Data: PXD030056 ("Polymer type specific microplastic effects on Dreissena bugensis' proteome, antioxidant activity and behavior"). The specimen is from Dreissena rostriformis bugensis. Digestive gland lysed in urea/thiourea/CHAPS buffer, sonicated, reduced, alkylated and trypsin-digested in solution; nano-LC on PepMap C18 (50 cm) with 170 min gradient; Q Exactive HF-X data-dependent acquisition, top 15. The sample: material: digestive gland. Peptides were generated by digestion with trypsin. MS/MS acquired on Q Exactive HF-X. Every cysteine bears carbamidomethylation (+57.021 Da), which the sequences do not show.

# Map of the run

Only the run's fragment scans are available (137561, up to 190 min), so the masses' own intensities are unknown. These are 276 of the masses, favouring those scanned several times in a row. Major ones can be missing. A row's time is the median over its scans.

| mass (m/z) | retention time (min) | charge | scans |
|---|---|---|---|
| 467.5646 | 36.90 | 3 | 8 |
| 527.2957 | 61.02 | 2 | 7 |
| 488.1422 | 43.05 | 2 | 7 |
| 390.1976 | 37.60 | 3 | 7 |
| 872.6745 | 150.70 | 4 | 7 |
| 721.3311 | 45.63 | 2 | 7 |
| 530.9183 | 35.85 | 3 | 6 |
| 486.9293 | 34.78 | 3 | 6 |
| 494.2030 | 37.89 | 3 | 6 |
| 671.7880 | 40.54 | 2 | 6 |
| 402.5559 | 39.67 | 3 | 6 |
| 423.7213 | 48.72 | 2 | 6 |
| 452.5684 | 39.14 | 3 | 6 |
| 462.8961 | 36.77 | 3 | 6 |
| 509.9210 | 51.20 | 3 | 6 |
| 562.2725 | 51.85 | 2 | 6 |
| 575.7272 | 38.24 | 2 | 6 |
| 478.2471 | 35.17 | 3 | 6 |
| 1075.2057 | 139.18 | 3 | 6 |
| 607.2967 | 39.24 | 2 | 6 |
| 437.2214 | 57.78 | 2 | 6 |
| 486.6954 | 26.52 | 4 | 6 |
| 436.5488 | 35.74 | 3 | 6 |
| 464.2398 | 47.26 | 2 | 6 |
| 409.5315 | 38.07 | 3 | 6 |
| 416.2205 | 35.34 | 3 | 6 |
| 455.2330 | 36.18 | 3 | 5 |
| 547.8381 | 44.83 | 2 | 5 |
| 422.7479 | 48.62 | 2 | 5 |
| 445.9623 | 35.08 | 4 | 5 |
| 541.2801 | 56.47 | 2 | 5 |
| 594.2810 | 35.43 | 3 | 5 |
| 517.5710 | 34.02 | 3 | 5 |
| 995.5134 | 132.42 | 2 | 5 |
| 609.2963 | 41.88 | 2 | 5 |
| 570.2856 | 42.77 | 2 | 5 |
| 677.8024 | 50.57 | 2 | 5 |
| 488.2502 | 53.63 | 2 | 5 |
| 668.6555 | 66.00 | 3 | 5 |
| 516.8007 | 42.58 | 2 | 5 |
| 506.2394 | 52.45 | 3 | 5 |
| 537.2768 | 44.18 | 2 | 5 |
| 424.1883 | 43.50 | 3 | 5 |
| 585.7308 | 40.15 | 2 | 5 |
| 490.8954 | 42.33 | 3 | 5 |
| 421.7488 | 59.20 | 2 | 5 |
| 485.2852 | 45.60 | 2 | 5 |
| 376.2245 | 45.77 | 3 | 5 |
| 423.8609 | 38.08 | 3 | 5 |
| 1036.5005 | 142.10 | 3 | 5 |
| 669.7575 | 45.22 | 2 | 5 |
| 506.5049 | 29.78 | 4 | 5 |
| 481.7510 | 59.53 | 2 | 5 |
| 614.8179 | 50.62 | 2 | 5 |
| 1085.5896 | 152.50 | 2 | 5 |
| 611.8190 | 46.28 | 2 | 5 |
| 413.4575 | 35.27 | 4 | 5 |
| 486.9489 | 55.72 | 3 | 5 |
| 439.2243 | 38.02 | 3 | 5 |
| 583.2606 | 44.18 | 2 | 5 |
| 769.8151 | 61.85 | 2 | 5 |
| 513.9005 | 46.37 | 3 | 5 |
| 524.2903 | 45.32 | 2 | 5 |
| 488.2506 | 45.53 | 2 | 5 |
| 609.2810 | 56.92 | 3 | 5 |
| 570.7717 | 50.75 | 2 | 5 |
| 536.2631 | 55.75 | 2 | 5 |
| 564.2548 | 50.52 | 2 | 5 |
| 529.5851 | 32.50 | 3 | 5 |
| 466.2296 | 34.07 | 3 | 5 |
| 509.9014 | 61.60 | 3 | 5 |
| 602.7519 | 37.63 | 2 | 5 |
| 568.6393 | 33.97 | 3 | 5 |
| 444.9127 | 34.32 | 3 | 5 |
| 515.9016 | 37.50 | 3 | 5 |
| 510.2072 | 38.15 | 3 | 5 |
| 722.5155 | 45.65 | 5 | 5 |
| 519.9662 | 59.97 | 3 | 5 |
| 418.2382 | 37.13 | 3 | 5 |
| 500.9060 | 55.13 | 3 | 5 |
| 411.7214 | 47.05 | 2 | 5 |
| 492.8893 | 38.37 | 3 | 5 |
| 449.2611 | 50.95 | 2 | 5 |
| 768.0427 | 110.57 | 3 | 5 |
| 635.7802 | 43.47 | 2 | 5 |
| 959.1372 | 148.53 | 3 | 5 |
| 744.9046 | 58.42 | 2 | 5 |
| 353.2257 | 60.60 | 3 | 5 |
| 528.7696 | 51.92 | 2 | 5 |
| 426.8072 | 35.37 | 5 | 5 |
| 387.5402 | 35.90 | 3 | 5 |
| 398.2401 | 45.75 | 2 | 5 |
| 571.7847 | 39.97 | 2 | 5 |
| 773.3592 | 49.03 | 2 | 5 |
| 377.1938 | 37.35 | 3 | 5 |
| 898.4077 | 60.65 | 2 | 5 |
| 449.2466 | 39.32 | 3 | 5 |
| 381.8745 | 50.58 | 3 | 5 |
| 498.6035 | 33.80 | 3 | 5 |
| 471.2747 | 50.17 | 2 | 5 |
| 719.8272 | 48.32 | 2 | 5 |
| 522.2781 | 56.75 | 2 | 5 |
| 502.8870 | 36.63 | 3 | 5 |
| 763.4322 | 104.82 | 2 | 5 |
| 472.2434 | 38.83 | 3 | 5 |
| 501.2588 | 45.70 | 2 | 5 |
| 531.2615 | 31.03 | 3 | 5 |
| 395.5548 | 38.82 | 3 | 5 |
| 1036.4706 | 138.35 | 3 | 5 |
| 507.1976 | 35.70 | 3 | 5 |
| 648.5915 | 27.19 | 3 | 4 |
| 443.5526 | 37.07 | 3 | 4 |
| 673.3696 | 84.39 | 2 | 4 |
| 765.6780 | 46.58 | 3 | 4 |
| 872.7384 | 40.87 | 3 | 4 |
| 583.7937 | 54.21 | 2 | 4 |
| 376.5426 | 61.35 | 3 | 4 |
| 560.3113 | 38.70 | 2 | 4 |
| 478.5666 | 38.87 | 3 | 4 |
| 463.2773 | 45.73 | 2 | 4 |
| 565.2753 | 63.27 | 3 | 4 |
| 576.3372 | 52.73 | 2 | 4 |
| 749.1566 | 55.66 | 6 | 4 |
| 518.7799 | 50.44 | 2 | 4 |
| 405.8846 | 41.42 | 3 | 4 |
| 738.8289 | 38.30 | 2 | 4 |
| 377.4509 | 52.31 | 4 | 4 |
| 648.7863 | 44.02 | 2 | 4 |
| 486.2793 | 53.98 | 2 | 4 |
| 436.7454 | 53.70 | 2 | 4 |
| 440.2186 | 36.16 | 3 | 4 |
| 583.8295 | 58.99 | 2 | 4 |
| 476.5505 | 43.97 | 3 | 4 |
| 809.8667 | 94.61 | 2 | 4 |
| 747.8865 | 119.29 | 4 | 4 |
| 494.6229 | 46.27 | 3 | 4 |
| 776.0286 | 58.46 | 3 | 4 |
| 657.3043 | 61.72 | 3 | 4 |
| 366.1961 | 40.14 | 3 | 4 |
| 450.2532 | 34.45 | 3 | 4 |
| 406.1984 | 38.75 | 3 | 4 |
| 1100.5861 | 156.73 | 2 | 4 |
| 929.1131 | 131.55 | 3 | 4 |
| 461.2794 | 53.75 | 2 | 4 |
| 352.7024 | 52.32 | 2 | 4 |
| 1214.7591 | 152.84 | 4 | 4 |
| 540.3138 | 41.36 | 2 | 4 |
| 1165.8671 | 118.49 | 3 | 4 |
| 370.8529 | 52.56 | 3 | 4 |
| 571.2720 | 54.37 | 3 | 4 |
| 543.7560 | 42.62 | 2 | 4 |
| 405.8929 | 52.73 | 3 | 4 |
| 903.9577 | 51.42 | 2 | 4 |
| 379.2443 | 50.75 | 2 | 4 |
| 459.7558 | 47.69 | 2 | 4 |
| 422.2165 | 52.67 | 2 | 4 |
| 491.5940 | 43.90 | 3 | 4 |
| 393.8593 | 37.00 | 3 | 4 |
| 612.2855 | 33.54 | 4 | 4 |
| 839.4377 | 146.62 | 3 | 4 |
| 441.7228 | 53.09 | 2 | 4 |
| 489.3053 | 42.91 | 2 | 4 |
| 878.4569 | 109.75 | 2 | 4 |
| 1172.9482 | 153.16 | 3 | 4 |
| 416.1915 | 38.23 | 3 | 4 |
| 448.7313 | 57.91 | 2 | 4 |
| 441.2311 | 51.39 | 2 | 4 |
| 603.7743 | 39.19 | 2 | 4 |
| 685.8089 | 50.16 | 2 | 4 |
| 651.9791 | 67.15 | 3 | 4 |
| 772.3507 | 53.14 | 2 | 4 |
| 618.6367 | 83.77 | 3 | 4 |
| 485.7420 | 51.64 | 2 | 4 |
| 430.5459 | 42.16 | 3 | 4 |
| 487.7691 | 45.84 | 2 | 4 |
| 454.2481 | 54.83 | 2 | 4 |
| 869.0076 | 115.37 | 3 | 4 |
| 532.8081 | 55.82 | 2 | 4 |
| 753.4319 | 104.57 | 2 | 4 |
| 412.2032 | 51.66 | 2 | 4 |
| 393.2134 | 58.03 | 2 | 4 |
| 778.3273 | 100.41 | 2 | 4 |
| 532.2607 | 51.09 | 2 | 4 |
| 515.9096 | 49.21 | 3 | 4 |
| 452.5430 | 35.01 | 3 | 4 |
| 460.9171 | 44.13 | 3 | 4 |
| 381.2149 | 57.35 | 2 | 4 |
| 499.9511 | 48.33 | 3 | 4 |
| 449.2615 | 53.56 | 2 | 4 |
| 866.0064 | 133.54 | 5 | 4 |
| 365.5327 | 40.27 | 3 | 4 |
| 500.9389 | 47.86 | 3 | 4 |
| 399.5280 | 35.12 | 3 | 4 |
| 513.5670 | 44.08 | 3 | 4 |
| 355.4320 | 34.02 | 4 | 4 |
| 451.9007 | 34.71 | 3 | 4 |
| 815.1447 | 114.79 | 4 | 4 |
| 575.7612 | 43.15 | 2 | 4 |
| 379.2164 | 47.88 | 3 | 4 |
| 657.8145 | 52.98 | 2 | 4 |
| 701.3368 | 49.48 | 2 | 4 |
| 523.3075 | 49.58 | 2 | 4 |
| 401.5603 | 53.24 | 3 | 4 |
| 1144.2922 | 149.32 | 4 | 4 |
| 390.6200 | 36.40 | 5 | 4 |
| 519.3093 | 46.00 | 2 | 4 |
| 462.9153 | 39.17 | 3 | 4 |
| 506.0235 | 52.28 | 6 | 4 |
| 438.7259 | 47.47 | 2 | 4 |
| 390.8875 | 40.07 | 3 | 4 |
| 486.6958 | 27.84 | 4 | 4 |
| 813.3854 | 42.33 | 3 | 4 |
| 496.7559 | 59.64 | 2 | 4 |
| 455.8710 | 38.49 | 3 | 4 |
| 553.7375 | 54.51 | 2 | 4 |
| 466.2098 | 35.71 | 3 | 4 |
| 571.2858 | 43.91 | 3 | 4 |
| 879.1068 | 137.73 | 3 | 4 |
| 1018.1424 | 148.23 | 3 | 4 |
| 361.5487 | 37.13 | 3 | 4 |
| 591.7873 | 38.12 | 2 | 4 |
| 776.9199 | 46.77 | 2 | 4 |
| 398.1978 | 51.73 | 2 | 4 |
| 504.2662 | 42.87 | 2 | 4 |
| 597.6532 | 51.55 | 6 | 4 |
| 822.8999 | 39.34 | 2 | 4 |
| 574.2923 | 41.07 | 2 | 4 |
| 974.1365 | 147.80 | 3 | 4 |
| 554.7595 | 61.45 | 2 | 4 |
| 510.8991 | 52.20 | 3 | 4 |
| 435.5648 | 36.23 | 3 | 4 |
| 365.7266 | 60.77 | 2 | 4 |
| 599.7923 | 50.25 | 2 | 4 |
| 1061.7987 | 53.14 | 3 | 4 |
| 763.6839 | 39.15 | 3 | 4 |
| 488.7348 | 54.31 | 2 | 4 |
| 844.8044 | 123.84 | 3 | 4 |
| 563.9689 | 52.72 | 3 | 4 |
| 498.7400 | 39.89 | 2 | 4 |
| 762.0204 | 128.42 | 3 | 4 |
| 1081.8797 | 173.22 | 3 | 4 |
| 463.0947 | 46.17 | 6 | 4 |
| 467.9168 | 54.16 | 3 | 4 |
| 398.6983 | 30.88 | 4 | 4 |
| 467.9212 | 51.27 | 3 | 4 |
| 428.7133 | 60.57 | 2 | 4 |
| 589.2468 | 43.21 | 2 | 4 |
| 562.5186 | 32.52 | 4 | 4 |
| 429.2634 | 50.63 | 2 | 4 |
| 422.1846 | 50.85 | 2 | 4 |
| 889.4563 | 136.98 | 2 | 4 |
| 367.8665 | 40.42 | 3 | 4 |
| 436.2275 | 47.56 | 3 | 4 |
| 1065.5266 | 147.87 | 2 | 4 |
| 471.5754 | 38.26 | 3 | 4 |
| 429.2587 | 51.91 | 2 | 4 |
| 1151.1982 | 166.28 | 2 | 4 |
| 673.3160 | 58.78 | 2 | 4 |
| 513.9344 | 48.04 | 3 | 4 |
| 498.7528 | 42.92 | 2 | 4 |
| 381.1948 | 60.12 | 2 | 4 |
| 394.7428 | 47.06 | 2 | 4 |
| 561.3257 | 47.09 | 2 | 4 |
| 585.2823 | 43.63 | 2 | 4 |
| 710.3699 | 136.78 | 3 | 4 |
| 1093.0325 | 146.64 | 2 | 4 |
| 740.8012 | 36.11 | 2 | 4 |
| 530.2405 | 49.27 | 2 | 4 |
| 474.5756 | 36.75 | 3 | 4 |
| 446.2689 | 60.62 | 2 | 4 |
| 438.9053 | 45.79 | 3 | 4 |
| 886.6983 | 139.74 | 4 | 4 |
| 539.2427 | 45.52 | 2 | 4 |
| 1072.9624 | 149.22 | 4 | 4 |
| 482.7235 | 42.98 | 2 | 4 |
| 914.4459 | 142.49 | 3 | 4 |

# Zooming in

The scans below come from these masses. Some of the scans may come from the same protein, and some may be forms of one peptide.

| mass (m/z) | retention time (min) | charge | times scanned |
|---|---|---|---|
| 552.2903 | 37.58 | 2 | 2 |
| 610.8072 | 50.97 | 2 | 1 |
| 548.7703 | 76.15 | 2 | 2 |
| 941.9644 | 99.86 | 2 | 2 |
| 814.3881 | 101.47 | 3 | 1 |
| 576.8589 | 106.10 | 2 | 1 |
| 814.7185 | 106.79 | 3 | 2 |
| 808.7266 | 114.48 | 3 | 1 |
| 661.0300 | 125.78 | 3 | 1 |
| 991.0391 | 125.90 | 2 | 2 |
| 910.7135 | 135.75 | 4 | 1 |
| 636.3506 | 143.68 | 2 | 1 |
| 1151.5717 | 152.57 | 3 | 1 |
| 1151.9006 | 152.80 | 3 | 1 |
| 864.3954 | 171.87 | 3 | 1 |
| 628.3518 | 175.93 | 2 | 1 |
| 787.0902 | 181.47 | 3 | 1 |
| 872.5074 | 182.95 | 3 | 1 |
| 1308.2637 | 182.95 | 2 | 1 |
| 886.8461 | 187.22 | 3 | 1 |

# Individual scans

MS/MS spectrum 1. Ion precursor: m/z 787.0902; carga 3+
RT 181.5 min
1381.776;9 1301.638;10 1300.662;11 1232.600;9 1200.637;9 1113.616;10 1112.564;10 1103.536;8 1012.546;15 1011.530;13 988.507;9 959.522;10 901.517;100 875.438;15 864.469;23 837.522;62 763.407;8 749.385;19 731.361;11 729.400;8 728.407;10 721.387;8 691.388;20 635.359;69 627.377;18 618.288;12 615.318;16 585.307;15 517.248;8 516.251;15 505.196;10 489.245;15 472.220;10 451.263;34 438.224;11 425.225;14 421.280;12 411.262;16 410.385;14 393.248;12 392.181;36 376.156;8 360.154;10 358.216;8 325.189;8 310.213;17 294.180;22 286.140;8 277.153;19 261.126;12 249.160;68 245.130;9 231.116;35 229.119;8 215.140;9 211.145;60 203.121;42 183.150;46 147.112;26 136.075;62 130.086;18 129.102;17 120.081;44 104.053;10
Call: not identified

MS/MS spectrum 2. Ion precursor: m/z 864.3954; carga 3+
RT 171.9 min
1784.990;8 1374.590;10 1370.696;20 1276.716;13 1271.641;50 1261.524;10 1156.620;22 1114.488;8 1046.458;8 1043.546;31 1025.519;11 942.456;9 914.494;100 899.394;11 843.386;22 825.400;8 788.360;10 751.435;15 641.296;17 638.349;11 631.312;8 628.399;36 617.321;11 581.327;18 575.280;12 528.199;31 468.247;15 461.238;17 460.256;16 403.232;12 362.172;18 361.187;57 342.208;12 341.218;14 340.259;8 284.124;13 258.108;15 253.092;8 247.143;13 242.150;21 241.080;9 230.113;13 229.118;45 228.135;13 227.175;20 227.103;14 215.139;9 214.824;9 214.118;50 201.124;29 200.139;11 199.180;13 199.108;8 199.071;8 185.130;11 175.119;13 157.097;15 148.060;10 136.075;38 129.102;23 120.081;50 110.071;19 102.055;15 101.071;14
Call: VELASMETVLQESEEQFLHDQE
P(correct): 0.90
From: MORN repeat-containing protein 3 (DPMN_008645, A0A9D4MZP7, Dreissena polymorpha)
Peak labels: immonium Q = 101.071, immonium E = 102.055, immonium H = 110.071, immonium F = 120.081, y1 = 148.060, a2 = 201.124, b2 = 229.118, y2-18 = 258.108, internal-VLQ = 341.218, b3 = 342.208, y4 = 528.199, b6 = 631.312, y5 = 641.296, y6 = 788.360, b8-18 = 843.386, y7-17 = 899.394, b9-18 = 942.456, y17^2+ = 1046.458, y10 = 1261.524

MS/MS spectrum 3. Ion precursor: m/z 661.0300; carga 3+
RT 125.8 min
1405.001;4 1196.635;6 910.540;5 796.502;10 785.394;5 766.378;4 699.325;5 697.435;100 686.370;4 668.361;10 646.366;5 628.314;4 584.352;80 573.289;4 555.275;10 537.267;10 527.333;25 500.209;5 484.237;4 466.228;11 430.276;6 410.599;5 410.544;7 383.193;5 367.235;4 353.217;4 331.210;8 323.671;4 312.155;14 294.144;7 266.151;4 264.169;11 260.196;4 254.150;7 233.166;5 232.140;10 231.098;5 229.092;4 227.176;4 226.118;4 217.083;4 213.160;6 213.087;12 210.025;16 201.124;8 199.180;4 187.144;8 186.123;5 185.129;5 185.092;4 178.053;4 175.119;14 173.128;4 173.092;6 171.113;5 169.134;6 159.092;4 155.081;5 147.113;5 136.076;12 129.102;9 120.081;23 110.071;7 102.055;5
Call: ETVATALVDGNNVLGPVVGR
P(correct): 0.99
From: Malate dehydrogenase (DPMN_194570, A0A9D3Y5U9, Dreissena polymorpha)
Peak labels: a1 = 102.055, internal-GP = 155.081, internal-VA = 171.113, internal-AT = 173.092, internal-TV-28 = 173.128, y1 = 175.119, internal-AL = 185.129, internal-TV = 201.124, b2-18 = 213.087, internal-LV = 213.160, internal-NN = 229.092, b2 = 231.098, y2 = 232.140, internal-GPV = 254.150, y5^2+ = 264.169, b3-18 = 312.155, y3 = 331.210, internal-GPVV = 353.217, internal-VLGP = 367.235, b4-18 = 383.193, y4 = 430.276, b5-18 = 484.237, y5 = 527.333, b6-18 = 555.275, b6 = 573.289, y6 = 584.352, b7-18 = 668.361, b7 = 686.370, y7 = 697.435, y8 = 796.502, y9 = 910.540, y12 = 1196.635

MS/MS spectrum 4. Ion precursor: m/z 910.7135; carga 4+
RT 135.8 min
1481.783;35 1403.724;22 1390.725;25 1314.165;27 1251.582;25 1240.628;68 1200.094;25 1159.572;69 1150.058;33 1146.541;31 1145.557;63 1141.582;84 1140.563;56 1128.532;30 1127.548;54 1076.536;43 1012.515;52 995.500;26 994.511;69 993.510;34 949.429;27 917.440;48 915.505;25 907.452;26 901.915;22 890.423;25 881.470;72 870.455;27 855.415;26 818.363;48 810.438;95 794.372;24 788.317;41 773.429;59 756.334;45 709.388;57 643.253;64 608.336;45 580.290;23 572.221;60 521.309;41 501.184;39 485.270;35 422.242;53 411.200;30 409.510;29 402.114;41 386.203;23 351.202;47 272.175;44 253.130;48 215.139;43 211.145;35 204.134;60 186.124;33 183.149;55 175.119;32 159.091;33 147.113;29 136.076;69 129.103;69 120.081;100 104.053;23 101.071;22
Call: GKEAVLGTNPICVAAPAKDGDSFVLDMATTSVAFGK selected as M+2
P(correct): 0.99
From: Malate dehydrogenase (DPMN_194570, A0A9D3Y5U9, Dreissena polymorpha)
Peak labels: immonium M = 104.053, immonium F = 120.081, y1-18 = 129.103, y1 = 147.113, internal-PI-28 = 183.149, b2 = 186.124, y2 = 204.134, internal-PI = 211.145, y3 = 351.202, b4 = 386.203, y4 = 422.242, b5 = 485.270, y5 = 521.309, y6 = 608.336, y7 = 709.388, y8 = 810.438, b9 = 870.455, y9 = 881.470, y10-18 = 994.511, y10-17 = 995.500, y10 = 1012.515, b22^2+ = 1076.536, y11 = 1127.548, b34^3+ = 1145.557, b23^2+ = 1150.058, b12 = 1240.628, b15 = 1481.783

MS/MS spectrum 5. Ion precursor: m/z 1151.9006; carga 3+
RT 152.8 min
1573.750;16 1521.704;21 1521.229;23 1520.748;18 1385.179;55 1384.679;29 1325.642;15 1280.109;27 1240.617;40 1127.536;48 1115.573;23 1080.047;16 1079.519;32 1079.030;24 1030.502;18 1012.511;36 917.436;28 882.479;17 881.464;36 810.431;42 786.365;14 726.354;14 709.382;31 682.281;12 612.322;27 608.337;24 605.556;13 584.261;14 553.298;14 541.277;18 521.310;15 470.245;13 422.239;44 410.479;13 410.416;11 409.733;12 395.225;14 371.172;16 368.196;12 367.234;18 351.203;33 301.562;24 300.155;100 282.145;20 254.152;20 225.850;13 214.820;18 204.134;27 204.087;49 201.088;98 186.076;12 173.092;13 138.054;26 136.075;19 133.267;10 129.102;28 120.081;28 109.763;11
Call: EAVLGTN(deam)PICVAAPAKDGDSFVLDMATTSVAFGK
P(correct): 0.80
Runners-up: EAVLGTNPICVAAPAKDGDSFVLDMATTSVAFGK selected as M+1 [0.05]
From: Malate dehydrogenase (DPMN_194570, A0A9D3Y5U9, Dreissena polymorpha)
Peak labels (top candidate): immonium F = 120.081, y1-18 = 129.102, a2 = 173.092, b2 = 201.088, y2 = 204.134, b3-18 = 282.145, b3 = 300.155, y3 = 351.203, internal-PIC = 371.172, b4-18 = 395.225, y4 = 422.239, internal-PICV = 470.245, y5 = 521.310, internal-PICVA = 541.277, b6-18 = 553.298, y6 = 608.337, y7 = 709.382, y8 = 810.431, y9 = 881.464, y10 = 1012.511, y20^2+ = 1030.502, y21^2+ = 1079.030, y11 = 1127.536, y12 = 1240.617, y27^2+ = 1384.679, y27^2+ isotope = 1385.179, y30^2+ = 1521.229

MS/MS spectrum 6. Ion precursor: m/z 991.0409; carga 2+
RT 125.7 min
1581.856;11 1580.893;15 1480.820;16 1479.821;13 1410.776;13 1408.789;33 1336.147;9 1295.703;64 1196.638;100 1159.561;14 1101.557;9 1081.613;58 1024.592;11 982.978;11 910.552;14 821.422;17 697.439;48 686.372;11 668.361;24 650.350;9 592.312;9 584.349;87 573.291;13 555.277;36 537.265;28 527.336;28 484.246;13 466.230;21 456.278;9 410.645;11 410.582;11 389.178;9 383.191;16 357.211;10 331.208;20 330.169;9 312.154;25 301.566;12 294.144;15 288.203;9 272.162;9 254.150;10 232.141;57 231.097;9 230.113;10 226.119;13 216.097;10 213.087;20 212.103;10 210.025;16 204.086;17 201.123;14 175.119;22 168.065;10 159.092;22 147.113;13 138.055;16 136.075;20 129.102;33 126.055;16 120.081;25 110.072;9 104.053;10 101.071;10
Same neutral mass as scan 3, at another charge and at about the same time. Shared peaks include that scan's y1, y2, y3, y5, y6, y7, y9 and y12.
Call: ETVATALVDGNNVLGPVVGR
P(correct): 0.99
From: Malate dehydrogenase (DPMN_194570, A0A9D3Y5U9, Dreissena polymorpha)
Peak labels: y1 = 175.119, internal-TV = 201.123, b2-18 = 213.087, b2 = 231.097, y2 = 232.141, internal-GPV = 254.150, internal-TVA = 272.162, b3-18 = 312.154, b3 = 330.169, y3 = 331.208, internal-ATAL = 357.211, b4-18 = 383.191, b5-18 = 484.246, y5 = 527.336, b6-18 = 555.277, b6 = 573.291, y6 = 584.349, b7-18 = 668.361, b7 = 686.372, y7 = 697.439, y9 = 910.552, y10 = 1024.592, y11 = 1081.613, y12 = 1196.638, y13 = 1295.703, y14 = 1408.789, y15 = 1479.821, y15 isotope = 1480.820, y16 = 1580.893

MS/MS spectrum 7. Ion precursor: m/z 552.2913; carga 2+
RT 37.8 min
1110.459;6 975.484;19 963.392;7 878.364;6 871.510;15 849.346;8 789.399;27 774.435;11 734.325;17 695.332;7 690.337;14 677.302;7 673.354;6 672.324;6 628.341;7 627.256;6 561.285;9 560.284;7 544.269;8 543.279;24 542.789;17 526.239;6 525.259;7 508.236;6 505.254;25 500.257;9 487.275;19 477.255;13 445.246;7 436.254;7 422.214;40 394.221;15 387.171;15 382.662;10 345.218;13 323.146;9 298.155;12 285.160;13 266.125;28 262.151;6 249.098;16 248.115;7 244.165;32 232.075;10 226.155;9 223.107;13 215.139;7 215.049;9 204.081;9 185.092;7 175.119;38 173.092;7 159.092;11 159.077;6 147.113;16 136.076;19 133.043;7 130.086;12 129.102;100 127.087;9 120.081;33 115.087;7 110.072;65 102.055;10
Call: KWVETDTPK
P(correct): 0.99
From: Inosine/uridine-preferring nucleoside hydrolase domain-containing protein (DPMN_054594, A0A9D4HRS2, Dreissena polymorpha)
Peak labels: immonium E = 102.055, y1-18 = 129.102, y1-17 = 130.086, y1 = 147.113, immonium W = 159.092, y2-18 = 226.155, y2 = 244.165, b2-17 = 298.155, y3 = 345.218, precursor-18^2+ = 543.279, y5-17 = 544.269, y5 = 561.285, y6-18 = 672.324, y6 = 690.337, y7 = 789.399, y8 = 975.484

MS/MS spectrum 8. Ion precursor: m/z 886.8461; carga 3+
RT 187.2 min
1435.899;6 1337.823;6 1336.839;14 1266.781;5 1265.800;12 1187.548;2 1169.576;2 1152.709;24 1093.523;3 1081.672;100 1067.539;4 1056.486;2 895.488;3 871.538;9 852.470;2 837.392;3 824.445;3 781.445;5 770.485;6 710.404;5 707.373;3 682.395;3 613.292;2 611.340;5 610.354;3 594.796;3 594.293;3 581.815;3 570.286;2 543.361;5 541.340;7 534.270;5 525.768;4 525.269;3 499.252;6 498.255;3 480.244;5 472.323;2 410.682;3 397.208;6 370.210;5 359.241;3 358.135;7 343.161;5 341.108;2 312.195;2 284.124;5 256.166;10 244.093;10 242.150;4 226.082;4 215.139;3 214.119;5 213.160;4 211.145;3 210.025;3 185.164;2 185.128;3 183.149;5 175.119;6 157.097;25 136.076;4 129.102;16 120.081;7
Call: (carb)-LVNENPGEITLVALAPLTNIALALR
P(correct): 0.90
From: Inosine/uridine-preferring nucleoside hydrolase domain-containing protein (DPMN_054594, A0A9D4HRS2, Dreissena polymorpha)
Peak labels: a1 = 129.102, b1 = 157.097, y1 = 175.119, internal-PL-28 = 183.149, internal-AL = 185.128, internal-LV-28 = 185.164, internal-PL = 211.145, internal-LV = 213.160, internal-VN = 214.119, internal-IT = 215.139, internal-NE-18 = 226.082, internal-NE = 244.093, b2 = 256.166, internal-PGE = 284.124, internal-VNE = 343.161, internal-NEN = 358.135, y3 = 359.241, b3 = 370.210, internal-PGEI = 397.208, y4 = 472.323, internal-PGEIT = 498.255, b4 = 499.252, y10^2+ = 541.340, y5 = 543.361, internal-PLTNIA = 610.354, internal-PGEITL = 611.340, b5 = 613.292, y7 = 770.485, y8 = 871.538, y10 = 1081.672, b10-17 = 1093.523, y11 = 1152.709, y12 = 1265.800, y13 = 1336.839, y14 = 1435.899

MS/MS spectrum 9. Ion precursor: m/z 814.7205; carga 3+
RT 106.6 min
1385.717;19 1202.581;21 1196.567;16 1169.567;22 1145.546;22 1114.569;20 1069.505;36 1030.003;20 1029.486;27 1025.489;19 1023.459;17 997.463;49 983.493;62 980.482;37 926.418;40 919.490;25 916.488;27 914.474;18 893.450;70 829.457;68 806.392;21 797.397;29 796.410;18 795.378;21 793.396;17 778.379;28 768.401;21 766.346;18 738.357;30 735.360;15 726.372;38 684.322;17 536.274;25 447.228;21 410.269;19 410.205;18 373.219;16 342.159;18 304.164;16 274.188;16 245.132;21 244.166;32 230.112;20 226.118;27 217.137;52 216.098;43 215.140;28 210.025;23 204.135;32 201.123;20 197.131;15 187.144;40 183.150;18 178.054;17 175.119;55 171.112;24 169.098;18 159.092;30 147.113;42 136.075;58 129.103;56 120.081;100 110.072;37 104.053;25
Call: ALEHGMVGMAFTNTSPLM(ox)YPTR selected as M+2
P(correct): 0.80
Runners-up: ALEHGMVGMAFTN(deam)TSPLM(ox)YPTR selected as M+1 [0.15]
From: Malate dehydrogenase (DPMN_194570, A0A9D3Y5U9, Dreissena polymorpha)
Peak labels (top candidate): immonium M = 104.053, immonium H = 110.072, immonium F = 120.081, immonium Y = 136.075, y1 = 175.119, b4^2+ = 226.118, y5^2+ = 342.159, y3 = 373.219, y7^2+ = 447.228, y4 = 536.274, b7 = 738.357, y6-18 = 778.379, b8 = 795.378, y6 = 796.410, y7-64 = 829.457, y7 = 893.450, y8-64 = 916.488, b9 = 926.418, y8 = 980.482, b10 = 997.463

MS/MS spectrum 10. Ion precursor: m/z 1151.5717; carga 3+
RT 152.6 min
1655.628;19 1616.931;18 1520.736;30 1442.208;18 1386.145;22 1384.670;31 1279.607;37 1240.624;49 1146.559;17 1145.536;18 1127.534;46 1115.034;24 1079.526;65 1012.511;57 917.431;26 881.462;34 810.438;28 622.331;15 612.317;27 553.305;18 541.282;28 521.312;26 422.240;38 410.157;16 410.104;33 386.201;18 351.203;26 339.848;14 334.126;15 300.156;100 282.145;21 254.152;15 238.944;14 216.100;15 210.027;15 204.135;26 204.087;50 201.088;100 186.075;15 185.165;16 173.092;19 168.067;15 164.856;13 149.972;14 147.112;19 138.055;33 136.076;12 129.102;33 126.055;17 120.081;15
Call: EAVLGTNPICVAAPAKDGDSFVLDMATTSVAFGK
P(correct): 0.90
From: Malate dehydrogenase (DPMN_194570, A0A9D3Y5U9, Dreissena polymorpha)
Peak labels: immonium F = 120.081, y1-18 = 129.102, y1 = 147.112, a2 = 173.092, b2 = 201.088, y2 = 204.135, b3-18 = 282.145, b3 = 300.156, y3 = 351.203, internal-LGTN = 386.201, y4 = 422.240, y5 = 521.312, internal-PICVA = 541.282, b6-18 = 553.305, internal-PICVAA = 612.317, y8 = 810.438, y9 = 881.462, y10 = 1012.511, y11 = 1127.534, y12 = 1240.624, y25^2+ = 1279.607, y27^2+ = 1384.670, y30^2+ = 1520.736

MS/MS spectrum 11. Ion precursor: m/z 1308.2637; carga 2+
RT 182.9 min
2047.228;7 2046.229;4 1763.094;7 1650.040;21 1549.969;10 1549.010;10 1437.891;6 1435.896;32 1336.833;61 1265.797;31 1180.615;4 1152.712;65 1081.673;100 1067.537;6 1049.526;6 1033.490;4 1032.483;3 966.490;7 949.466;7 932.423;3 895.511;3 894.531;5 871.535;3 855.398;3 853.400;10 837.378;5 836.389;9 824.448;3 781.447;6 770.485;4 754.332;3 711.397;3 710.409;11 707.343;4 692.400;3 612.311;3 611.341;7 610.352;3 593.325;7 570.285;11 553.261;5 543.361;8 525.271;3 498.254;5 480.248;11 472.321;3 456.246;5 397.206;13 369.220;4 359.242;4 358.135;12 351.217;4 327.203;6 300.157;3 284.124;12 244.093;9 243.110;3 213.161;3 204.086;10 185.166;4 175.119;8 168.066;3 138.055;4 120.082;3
Against scan 8, this peptide measures about 43.00 Da lighter. Shared peaks include scan 8's y5, y7, y8, y10, y11, y12, y13 and y14. Shifted by that mass: scan 8's b2 to 213.161, b3 to 327.203, b4 to 456.246, b5 to 570.285.
Call: LVNENPGEITLVALAPLTNIALALR
P(correct): 0.99
From: Inosine/uridine-preferring nucleoside hydrolase domain-containing protein (DPMN_054594, A0A9D4HRS2, Dreissena polymorpha)
Peak labels: y1 = 175.119, a2 = 185.166, b2 = 213.161, internal-NE = 244.093, internal-PGE = 284.124, internal-GEI = 300.157, b3 = 327.203, internal-NEN = 358.135, y3 = 359.242, internal-PGEI = 397.206, b4 = 456.246, y4 = 472.321, internal-PGEIT = 498.254, y5 = 543.361, b5-17 = 553.261, b5 = 570.285, internal-PGEITL = 611.341, b7-17 = 707.343, y7 = 770.485, b8-17 = 836.389, b8 = 853.400, y8 = 871.535, b9-17 = 949.466, b9 = 966.490, b10-18 = 1049.526, b10 = 1067.537, y10 = 1081.673, y11 = 1152.712, b11 = 1180.615, y12 = 1265.797, y13 = 1336.833, y14 = 1435.896, y16 = 1650.040, y17 = 1763.094, y20 = 2046.229, y20 isotope = 2047.228

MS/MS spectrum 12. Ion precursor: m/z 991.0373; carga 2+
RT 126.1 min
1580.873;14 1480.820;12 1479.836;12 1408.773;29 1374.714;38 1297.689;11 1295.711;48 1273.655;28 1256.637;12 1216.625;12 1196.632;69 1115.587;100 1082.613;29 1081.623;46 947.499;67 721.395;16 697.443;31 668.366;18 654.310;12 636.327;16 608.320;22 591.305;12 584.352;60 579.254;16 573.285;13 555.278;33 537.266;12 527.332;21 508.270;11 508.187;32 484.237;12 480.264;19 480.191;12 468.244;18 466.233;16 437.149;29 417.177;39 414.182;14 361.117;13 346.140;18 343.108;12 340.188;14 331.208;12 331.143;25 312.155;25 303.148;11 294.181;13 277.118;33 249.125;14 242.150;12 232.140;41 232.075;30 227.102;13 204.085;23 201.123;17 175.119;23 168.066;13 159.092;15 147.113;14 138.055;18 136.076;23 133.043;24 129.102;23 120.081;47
Same precursor as scan 6 and at about the same time. Shared peaks include scan 6's y6, y7, y11, y12, y13, y14, y15 and y16.
Call: ETVATALVDGNNVLGPVVGR
P(correct): 0.99
From: Malate dehydrogenase (DPMN_194570, A0A9D3Y5U9, Dreissena polymorpha)
Peak labels: y1 = 175.119, y2 = 232.140, b3-18 = 312.155, y3 = 331.208, b5-18 = 484.237, y5 = 527.332, b6-18 = 555.278, b6 = 573.285, y6 = 584.352, b7-18 = 668.366, y7 = 697.443, y11 = 1081.623, y12 = 1196.632, y13 = 1295.711, y14 = 1408.773, y15 = 1479.836, y16 = 1580.873

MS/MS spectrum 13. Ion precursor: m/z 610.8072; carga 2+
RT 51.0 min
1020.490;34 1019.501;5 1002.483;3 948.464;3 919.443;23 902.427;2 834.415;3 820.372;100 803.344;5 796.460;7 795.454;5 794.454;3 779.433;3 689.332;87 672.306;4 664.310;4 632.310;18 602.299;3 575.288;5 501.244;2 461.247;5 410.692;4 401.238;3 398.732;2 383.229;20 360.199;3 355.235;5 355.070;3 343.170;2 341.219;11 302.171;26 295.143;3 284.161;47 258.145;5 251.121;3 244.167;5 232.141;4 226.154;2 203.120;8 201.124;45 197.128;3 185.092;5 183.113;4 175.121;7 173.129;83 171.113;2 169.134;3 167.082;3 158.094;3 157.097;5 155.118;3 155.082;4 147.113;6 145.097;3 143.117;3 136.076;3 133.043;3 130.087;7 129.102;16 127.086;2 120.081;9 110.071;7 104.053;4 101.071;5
Call: SITVMGGNTQGR
P(correct): 0.99
From: Inosine/uridine-preferring nucleoside hydrolase domain-containing protein (DPMN_054594, A0A9D4HRS2, Dreissena polymorpha)
Peak labels: immonium Q = 101.071, immonium M = 104.053, y1-17 = 158.094, a2 = 173.129, y1 = 175.121, b2-18 = 183.113, b2 = 201.124, y2 = 232.141, b3-18 = 284.161, b3 = 302.171, y3-17 = 343.170, y3 = 360.199, b4-18 = 383.229, b4 = 401.238, y8^2+ = 410.692, y4 = 461.247, y5 = 575.288, precursor-17^2+ = 602.299, y6 = 632.310, y7-17 = 672.306, y7 = 689.332, y8-17 = 803.344, y8 = 820.372, y9 = 919.443, y10-18 = 1002.483, y10 = 1020.490
Looks chimeric with: TTANGIYCPPK/2 at m/z 611.30, with y1 = 147.113, y2 = 244.167, y3 = 341.219, y5 = 664.310, y7 = 834.415, y8 = 948.464, y9 = 1019.501

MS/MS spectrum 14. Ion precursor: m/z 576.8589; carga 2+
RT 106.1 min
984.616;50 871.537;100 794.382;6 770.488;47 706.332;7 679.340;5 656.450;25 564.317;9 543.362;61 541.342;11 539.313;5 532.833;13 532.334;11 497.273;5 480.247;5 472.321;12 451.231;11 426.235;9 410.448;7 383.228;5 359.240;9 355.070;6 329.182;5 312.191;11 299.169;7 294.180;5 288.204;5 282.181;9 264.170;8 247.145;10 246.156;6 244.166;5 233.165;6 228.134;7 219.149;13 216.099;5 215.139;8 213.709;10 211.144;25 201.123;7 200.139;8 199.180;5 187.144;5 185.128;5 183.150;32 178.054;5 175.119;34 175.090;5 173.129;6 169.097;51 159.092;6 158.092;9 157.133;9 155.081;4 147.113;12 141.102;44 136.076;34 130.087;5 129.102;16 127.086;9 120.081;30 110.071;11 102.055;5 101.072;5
Against scan 11, this peptide measures about 1462.81 Da lighter. The peaks in common include scan 11's y1, y3, y4, y5, y7 and y8.
Call: APLTNIALALR
P(correct): 0.99
From: Inosine/uridine-preferring nucleoside hydrolase domain-containing protein (DPMN_054594, A0A9D4HRS2, Dreissena polymorpha)
Peak labels: a2 = 141.102, internal-IA-28 = 157.133, y1-17 = 158.092, b2 = 169.097, y1 = 175.119, internal-PL-28 = 183.150, internal-IA = 185.128, internal-LT-28 = 187.144, internal-NI-28 = 200.139, internal-PL = 211.144, internal-LT = 215.139, internal-TN = 216.099, internal-NI = 228.134, b3-18 = 264.170, b3 = 282.181, y2 = 288.204, internal-PLT-18 = 294.180, internal-NIA = 299.169, internal-PLT = 312.191, internal-LTN = 329.182, y3 = 359.240, b4 = 383.228, internal-PLTN = 426.235, y4 = 472.321, b5-17 = 480.247, b5 = 497.273, y10-18^2+ = 532.334, y10-17^2+ = 532.833, y10^2+ = 541.342, y5 = 543.362, y6 = 656.450, y7 = 770.488, y8 = 871.537, y9 = 984.616

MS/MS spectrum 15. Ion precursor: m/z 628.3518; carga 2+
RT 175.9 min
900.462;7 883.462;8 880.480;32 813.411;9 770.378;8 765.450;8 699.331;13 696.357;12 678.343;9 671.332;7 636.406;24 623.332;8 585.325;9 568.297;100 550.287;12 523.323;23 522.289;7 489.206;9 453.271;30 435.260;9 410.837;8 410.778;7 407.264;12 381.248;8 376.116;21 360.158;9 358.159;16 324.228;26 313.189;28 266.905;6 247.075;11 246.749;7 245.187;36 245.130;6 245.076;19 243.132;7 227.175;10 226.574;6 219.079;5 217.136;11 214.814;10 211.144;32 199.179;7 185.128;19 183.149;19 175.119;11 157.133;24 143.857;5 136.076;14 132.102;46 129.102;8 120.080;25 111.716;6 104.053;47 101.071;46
Call: LAQPLLEDMLL
P(correct): 0.99
From: Inosine/uridine-preferring nucleoside hydrolase domain-containing protein (DPMN_054594, A0A9D4HRS2, Dreissena polymorpha)
Peak labels: immonium Q = 101.071, immonium M = 104.053, y1 = 132.102, a2 = 157.133, b2 = 185.128, y2-18 = 227.175, y2 = 245.187, b3 = 313.189, internal-PLL = 324.228, internal-LED = 358.159, internal-DML = 360.158, internal-EDM = 376.116, internal-PLLE = 453.271, b5 = 523.323, internal-PLLED = 568.297, b6 = 636.406, b7 = 765.450, b8 = 880.480

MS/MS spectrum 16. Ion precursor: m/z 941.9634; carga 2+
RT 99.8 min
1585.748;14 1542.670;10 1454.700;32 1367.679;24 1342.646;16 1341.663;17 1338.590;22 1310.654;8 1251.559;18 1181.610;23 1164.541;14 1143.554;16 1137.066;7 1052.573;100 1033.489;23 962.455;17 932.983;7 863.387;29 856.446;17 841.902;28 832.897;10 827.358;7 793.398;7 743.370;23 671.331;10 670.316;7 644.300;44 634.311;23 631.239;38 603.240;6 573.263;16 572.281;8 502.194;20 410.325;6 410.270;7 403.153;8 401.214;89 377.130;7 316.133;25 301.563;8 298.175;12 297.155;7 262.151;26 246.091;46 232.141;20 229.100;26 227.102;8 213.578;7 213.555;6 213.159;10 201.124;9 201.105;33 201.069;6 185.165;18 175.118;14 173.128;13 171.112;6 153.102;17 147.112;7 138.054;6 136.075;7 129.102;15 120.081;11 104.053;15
Call: SLPMSGEDPVLIAGDPER
P(correct): 0.98
From: Malate dehydrogenase (DPMN_194570, A0A9D3Y5U9, Dreissena polymorpha)
Peak labels: immonium M = 104.053, a2 = 173.128, y1 = 175.118, b2 = 201.124, b3 = 298.175, internal-PMS = 316.133, y3 = 401.214, internal-PMSGE = 502.194, b6 = 573.263, y6 = 644.300, y16-18^2+ = 832.897, y16^2+ = 841.902, y11 = 1181.610, b13 = 1310.654, b14 = 1367.679, y14 = 1454.700, y15 = 1585.748
Looks chimeric with: LVEGFSSMAVNDGSLDSR/2 at m/z 942.45, with b2 = 213.159, y2 = 262.151, y6 = 634.311, y8 = 863.387, y9 = 962.455, y10 = 1033.489, y12 = 1251.559, y13 = 1338.590, y15 = 1542.670

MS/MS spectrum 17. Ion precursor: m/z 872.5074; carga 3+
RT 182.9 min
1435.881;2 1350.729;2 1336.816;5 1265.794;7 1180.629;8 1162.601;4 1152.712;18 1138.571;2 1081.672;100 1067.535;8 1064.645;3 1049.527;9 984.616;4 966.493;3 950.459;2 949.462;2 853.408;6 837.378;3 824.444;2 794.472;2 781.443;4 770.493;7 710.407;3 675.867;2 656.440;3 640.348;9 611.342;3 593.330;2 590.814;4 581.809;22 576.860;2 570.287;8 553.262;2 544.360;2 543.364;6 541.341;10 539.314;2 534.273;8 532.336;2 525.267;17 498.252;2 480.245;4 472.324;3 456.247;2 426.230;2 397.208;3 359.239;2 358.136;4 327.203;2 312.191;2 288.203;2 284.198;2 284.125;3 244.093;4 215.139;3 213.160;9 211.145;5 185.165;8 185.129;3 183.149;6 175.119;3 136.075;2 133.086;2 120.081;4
The same neutral mass as scan 11, in a different charge state and at about the same time. Shared peaks include that scan's y4, y5, y7, y10, y11, y12, y13 and y14.
Call: LVNENPGEITLVALAPLTNIALALR
P(correct): 0.99
From: Inosine/uridine-preferring nucleoside hydrolase domain-containing protein (DPMN_054594, A0A9D4HRS2, Dreissena polymorpha)
Peak labels: y1 = 175.119, internal-PL-28 = 183.149, internal-AL = 185.129, a2 = 185.165, internal-PL = 211.145, b2 = 213.160, internal-IT = 215.139, internal-NE = 244.093, internal-PGE = 284.125, internal-LVA = 284.198, y2 = 288.203, internal-PLT = 312.191, b3 = 327.203, internal-NEN = 358.136, y3 = 359.239, internal-PGEI = 397.208, b4 = 456.247, y4 = 472.324, y10-18^2+ = 532.336, y10^2+ = 541.341, y5 = 543.364, b5-17 = 553.262, b5 = 570.287, y11^2+ = 576.860, internal-PGEITL = 611.342, y6 = 656.440, y7 = 770.493, b8 = 853.408, b9-17 = 949.462, b9 = 966.493, y9 = 984.616, b10-18 = 1049.527, y10-17 = 1064.645, b10 = 1067.535, y10 = 1081.672, y11 = 1152.712, b11-18 = 1162.601, b11 = 1180.629, y12 = 1265.794, y13 = 1336.816, b13 = 1350.729, y14 = 1435.881

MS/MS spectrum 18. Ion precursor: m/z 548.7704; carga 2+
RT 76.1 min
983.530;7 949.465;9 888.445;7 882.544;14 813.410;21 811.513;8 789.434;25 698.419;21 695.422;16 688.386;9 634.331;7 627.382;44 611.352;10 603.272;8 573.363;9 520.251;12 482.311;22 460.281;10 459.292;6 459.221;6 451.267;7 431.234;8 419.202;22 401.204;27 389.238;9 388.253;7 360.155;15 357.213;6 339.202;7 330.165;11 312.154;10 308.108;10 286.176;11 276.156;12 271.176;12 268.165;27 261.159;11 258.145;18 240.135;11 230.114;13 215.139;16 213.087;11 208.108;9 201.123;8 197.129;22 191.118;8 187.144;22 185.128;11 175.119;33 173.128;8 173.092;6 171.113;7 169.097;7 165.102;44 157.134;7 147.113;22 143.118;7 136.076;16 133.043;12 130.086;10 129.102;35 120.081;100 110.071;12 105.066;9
Call: FCTDLAIEK
P(correct): 0.99
From: Malate dehydrogenase (DPMN_194570, A0A9D3Y5U9, Dreissena polymorpha)
Peak labels: immonium F = 120.081, y1-18 = 129.102, y1-17 = 130.086, immonium C(cam) = 133.043, y1 = 147.113, y2-18 = 258.145, y2 = 276.156, b2 = 308.108, internal-TDL-18 = 312.154, internal-TDL = 330.165, y3 = 389.238, internal-TDLA = 401.204, y4 = 460.281, y5 = 573.363, y6 = 688.386, y7 = 789.434, y8 = 949.465

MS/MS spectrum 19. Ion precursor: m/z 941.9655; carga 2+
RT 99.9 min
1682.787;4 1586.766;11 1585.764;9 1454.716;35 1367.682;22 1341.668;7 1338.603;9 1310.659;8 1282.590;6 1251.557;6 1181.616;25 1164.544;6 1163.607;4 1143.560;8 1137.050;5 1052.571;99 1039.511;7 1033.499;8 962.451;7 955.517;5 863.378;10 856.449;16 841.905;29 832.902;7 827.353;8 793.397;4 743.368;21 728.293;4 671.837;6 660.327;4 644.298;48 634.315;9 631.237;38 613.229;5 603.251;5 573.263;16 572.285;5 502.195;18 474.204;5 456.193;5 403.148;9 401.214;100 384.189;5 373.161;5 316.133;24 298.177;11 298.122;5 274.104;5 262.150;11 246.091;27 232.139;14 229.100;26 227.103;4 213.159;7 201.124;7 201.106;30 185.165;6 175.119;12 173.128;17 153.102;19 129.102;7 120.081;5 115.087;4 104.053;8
The same precursor as scan 16 and at about the same time. Recurring here: that scan's b14, y1, y3, y6, y11, y14, y15 and y16^2+.
Call: SLPMSGEDPVLIAGDPER
P(correct): 0.98
From: Malate dehydrogenase (DPMN_194570, A0A9D3Y5U9, Dreissena polymorpha)
Peak labels: immonium M = 104.053, a2 = 173.128, y1 = 175.119, b2 = 201.124, internal-SGE = 274.104, internal-PMS-18 = 298.122, b3 = 298.177, internal-PMS = 316.133, y3-17 = 384.189, y3 = 401.214, internal-PMSGE = 502.195, b6 = 573.263, y6 = 644.298, y16-18^2+ = 832.902, y16^2+ = 841.905, y11-18 = 1163.607, y11 = 1181.616, b13 = 1310.659, b14 = 1367.682, y14 = 1454.716, y15 = 1585.764, y15 isotope = 1586.766, y16 = 1682.787
Looks chimeric with: LVEGFSSMAVNDGSLDSR/2 at m/z 942.45, with b2 = 213.159, y2 = 262.150, y6 = 634.315, y8 = 863.378, y9 = 962.451, y12 = 1251.557

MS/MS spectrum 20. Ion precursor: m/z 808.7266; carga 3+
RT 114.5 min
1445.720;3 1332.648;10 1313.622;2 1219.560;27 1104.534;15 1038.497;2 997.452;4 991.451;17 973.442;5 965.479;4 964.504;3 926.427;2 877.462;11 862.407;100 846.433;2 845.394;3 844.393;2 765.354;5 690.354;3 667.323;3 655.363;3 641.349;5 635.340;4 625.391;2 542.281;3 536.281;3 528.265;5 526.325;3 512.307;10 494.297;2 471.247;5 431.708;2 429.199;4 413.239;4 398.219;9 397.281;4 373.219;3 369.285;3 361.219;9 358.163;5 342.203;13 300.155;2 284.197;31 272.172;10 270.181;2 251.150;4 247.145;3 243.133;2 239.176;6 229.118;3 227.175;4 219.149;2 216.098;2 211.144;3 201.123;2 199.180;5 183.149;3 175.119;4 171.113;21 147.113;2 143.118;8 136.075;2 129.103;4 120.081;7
Call: ALEHGMVGMAFTNTSPLMYPTR
P(correct): 0.90
From: Malate dehydrogenase (DPMN_194570, A0A9D3Y5U9, Dreissena polymorpha)
Peak labels: immonium F = 120.081, immonium Y = 136.075, y1 = 175.119, y3 = 373.219, y4 = 536.281, y5 = 667.323, b15-18^2+ = 765.354, y7 = 877.462, b9 = 926.427, y8 = 964.504, b10 = 997.452
Looks chimeric with: AILVDLEPGTMDSVR/2 at m/z 808.42, with y3 = 361.219, b4 = 397.281, b5 = 512.307, b6 = 625.391, y8 = 862.407, y9 = 991.451, y10 = 1104.534, y11 = 1219.560

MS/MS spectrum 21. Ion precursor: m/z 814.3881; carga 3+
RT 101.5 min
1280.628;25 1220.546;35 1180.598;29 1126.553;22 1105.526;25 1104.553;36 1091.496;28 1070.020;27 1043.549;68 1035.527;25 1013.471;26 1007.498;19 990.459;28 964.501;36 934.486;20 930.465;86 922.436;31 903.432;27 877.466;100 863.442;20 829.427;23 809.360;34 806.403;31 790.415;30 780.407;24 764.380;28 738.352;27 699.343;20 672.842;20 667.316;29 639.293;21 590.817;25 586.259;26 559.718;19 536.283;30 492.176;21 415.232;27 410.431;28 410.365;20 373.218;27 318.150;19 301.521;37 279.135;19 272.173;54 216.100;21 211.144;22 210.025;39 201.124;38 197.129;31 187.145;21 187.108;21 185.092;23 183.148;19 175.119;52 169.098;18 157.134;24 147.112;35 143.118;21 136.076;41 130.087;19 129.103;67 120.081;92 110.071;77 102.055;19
Call: ALEHGMVGM(ox)AFTNTSPLMYPTR selected as M+1
P(correct): 0.98
From: Malate dehydrogenase (DPMN_194570, A0A9D3Y5U9, Dreissena polymorpha)
Peak labels: immonium E = 102.055, immonium H = 110.071, immonium F = 120.081, immonium Y = 136.076, a2 = 157.134, y1 = 175.119, y3 = 373.218, y4 = 536.283, b6 = 639.293, y5 = 667.316, b7 = 738.352, y6 = 780.407, y7 = 877.466, y8 = 964.501, b10 = 1013.471, y11 = 1280.628

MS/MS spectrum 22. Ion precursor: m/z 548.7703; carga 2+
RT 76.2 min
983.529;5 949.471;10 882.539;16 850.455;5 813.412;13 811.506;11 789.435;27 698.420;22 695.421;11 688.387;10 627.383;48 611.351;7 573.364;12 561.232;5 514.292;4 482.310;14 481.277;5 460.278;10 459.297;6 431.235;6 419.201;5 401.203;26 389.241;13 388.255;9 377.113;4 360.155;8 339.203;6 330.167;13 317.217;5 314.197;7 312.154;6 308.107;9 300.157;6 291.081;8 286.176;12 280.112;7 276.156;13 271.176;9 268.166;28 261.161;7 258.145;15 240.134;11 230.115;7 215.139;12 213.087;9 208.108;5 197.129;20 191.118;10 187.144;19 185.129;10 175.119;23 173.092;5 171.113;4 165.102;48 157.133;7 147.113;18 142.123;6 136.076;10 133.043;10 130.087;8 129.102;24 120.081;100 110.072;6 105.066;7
The same precursor as scan 18 and at about the same time. The peaks in common include that scan's y1, y2, y3, y4, y5, y6, y7 and y8.
Call: FCTDLAIEK
P(correct): 0.99
From: Malate dehydrogenase (DPMN_194570, A0A9D3Y5U9, Dreissena polymorpha)
Peak labels: immonium F = 120.081, y1-18 = 129.102, y1-17 = 130.087, immonium C(cam) = 133.043, y1 = 147.113, y2-18 = 258.145, y2 = 276.156, a2 = 280.112, internal-DLA = 300.157, b2 = 308.107, internal-TDL-18 = 312.154, internal-TDL = 330.167, internal-CTD = 377.113, y3 = 389.241, internal-TDLA = 401.203, y4 = 460.278, y5 = 573.364, y6 = 688.387, y7 = 789.435, y8 = 949.471

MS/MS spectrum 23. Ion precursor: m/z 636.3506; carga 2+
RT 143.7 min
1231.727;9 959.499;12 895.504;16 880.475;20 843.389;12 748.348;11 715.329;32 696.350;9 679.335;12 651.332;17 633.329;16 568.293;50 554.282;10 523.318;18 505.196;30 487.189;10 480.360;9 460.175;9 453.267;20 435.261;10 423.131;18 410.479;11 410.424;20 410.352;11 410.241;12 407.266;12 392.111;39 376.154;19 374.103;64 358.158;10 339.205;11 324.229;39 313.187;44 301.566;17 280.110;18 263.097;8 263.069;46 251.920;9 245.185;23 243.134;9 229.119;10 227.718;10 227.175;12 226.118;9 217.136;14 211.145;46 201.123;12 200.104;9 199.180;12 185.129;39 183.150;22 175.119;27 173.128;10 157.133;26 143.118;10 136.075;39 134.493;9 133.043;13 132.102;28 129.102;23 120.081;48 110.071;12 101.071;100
Compared with scan 15, the neutral mass is about 16.00 Da heavier. Recurring here: that scan's b2, b3, b5, b8, y1 and y2.
Call: LAQPLLEDM(ox)LL
P(correct): 0.99
From: Inosine/uridine-preferring nucleoside hydrolase domain-containing protein (DPMN_054594, A0A9D4HRS2, Dreissena polymorpha)
Peak labels: immonium Q = 101.071, y1 = 132.102, a2 = 157.133, b2 = 185.129, y2-18 = 227.175, y2 = 245.185, b3 = 313.187, b4 = 410.241, b5 = 523.318, b8 = 880.475, y8 = 959.499

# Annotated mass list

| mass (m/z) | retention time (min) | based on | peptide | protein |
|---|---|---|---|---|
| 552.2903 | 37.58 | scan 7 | KWVETDTPK | Inosine/uridine-preferring nucleoside hydrolase domain-containing protein (A0A9D4HRS2) |
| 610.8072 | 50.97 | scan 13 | SITVMGGNTQGR | Inosine/uridine-preferring nucleoside hydrolase domain-containing protein (A0A9D4HRS2) |
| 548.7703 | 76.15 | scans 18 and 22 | FCTDLAIEK | Malate dehydrogenase (A0A9D3Y5U9) |
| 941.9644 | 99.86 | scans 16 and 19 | SLPMSGEDPVLIAGDPER | Malate dehydrogenase (A0A9D3Y5U9) |
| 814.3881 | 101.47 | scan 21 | ALEHGMVGM(ox)AFTNTSPLMYPTR selected as M+1 | Malate dehydrogenase (A0A9D3Y5U9) |
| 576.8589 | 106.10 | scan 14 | APLTNIALALR | Inosine/uridine-preferring nucleoside hydrolase domain-containing protein (A0A9D4HRS2) |
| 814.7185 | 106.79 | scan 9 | ALEHGMVGMAFTNTSPLM(ox)YPTR selected as M+2 (uncertain) | Malate dehydrogenase (A0A9D3Y5U9) |
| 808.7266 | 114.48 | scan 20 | ALEHGMVGMAFTNTSPLMYPTR | Malate dehydrogenase (A0A9D3Y5U9) |
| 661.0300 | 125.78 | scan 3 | ETVATALVDGNNVLGPVVGR | Malate dehydrogenase (A0A9D3Y5U9) |
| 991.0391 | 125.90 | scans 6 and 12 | ETVATALVDGNNVLGPVVGR | Malate dehydrogenase (A0A9D3Y5U9) |
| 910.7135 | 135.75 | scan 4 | GKEAVLGTNPICVAAPAKDGDSFVLDMATTSVAFGK selected as M+2 | Malate dehydrogenase (A0A9D3Y5U9) |
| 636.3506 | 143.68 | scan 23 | LAQPLLEDM(ox)LL | Inosine/uridine-preferring nucleoside hydrolase domain-containing protein (A0A9D4HRS2) |
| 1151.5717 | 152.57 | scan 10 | EAVLGTNPICVAAPAKDGDSFVLDMATTSVAFGK | Malate dehydrogenase (A0A9D3Y5U9) |
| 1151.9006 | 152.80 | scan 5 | EAVLGTN(deam)PICVAAPAKDGDSFVLDMATTSVAFGK (uncertain) | Malate dehydrogenase (A0A9D3Y5U9) |
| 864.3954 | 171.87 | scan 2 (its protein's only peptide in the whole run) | VELASMETVLQESEEQFLHDQE | MORN repeat-containing protein 3 (A0A9D4MZP7) (rests on one peptide) |
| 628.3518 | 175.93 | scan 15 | LAQPLLEDMLL | Inosine/uridine-preferring nucleoside hydrolase domain-containing protein (A0A9D4HRS2) |
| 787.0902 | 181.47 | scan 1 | unlabelled | - |
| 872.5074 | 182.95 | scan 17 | LVNENPGEITLVALAPLTNIALALR | Inosine/uridine-preferring nucleoside hydrolase domain-containing protein (A0A9D4HRS2) |
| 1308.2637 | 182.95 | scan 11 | LVNENPGEITLVALAPLTNIALALR | Inosine/uridine-preferring nucleoside hydrolase domain-containing protein (A0A9D4HRS2) |
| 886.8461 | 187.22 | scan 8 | (carb)-LVNENPGEITLVALAPLTNIALALR | Inosine/uridine-preferring nucleoside hydrolase domain-containing protein (A0A9D4HRS2) |

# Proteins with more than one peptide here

- Scans 3, 4, 5, 6, 9, 10, 12, 16, 18, 19, 20, 21 and 22: 6 peptides of Malate dehydrogenase (DPMN_194570, A0A9D3Y5U9, Dreissena polymorpha). These scans cover residues 76-104, 131-188 and 301-318 of its 355 residues.
- Scans 7, 8, 11, 13, 14, 15, 17 and 23: 5 peptides of Inosine/uridine-preferring nucleoside hydrolase domain-containing protein (DPMN_054594, A0A9D4HRS2, Dreissena polymorpha). These scans cover residues 114-138, 149-160, 211-219 and 305-315 of its 315 residues.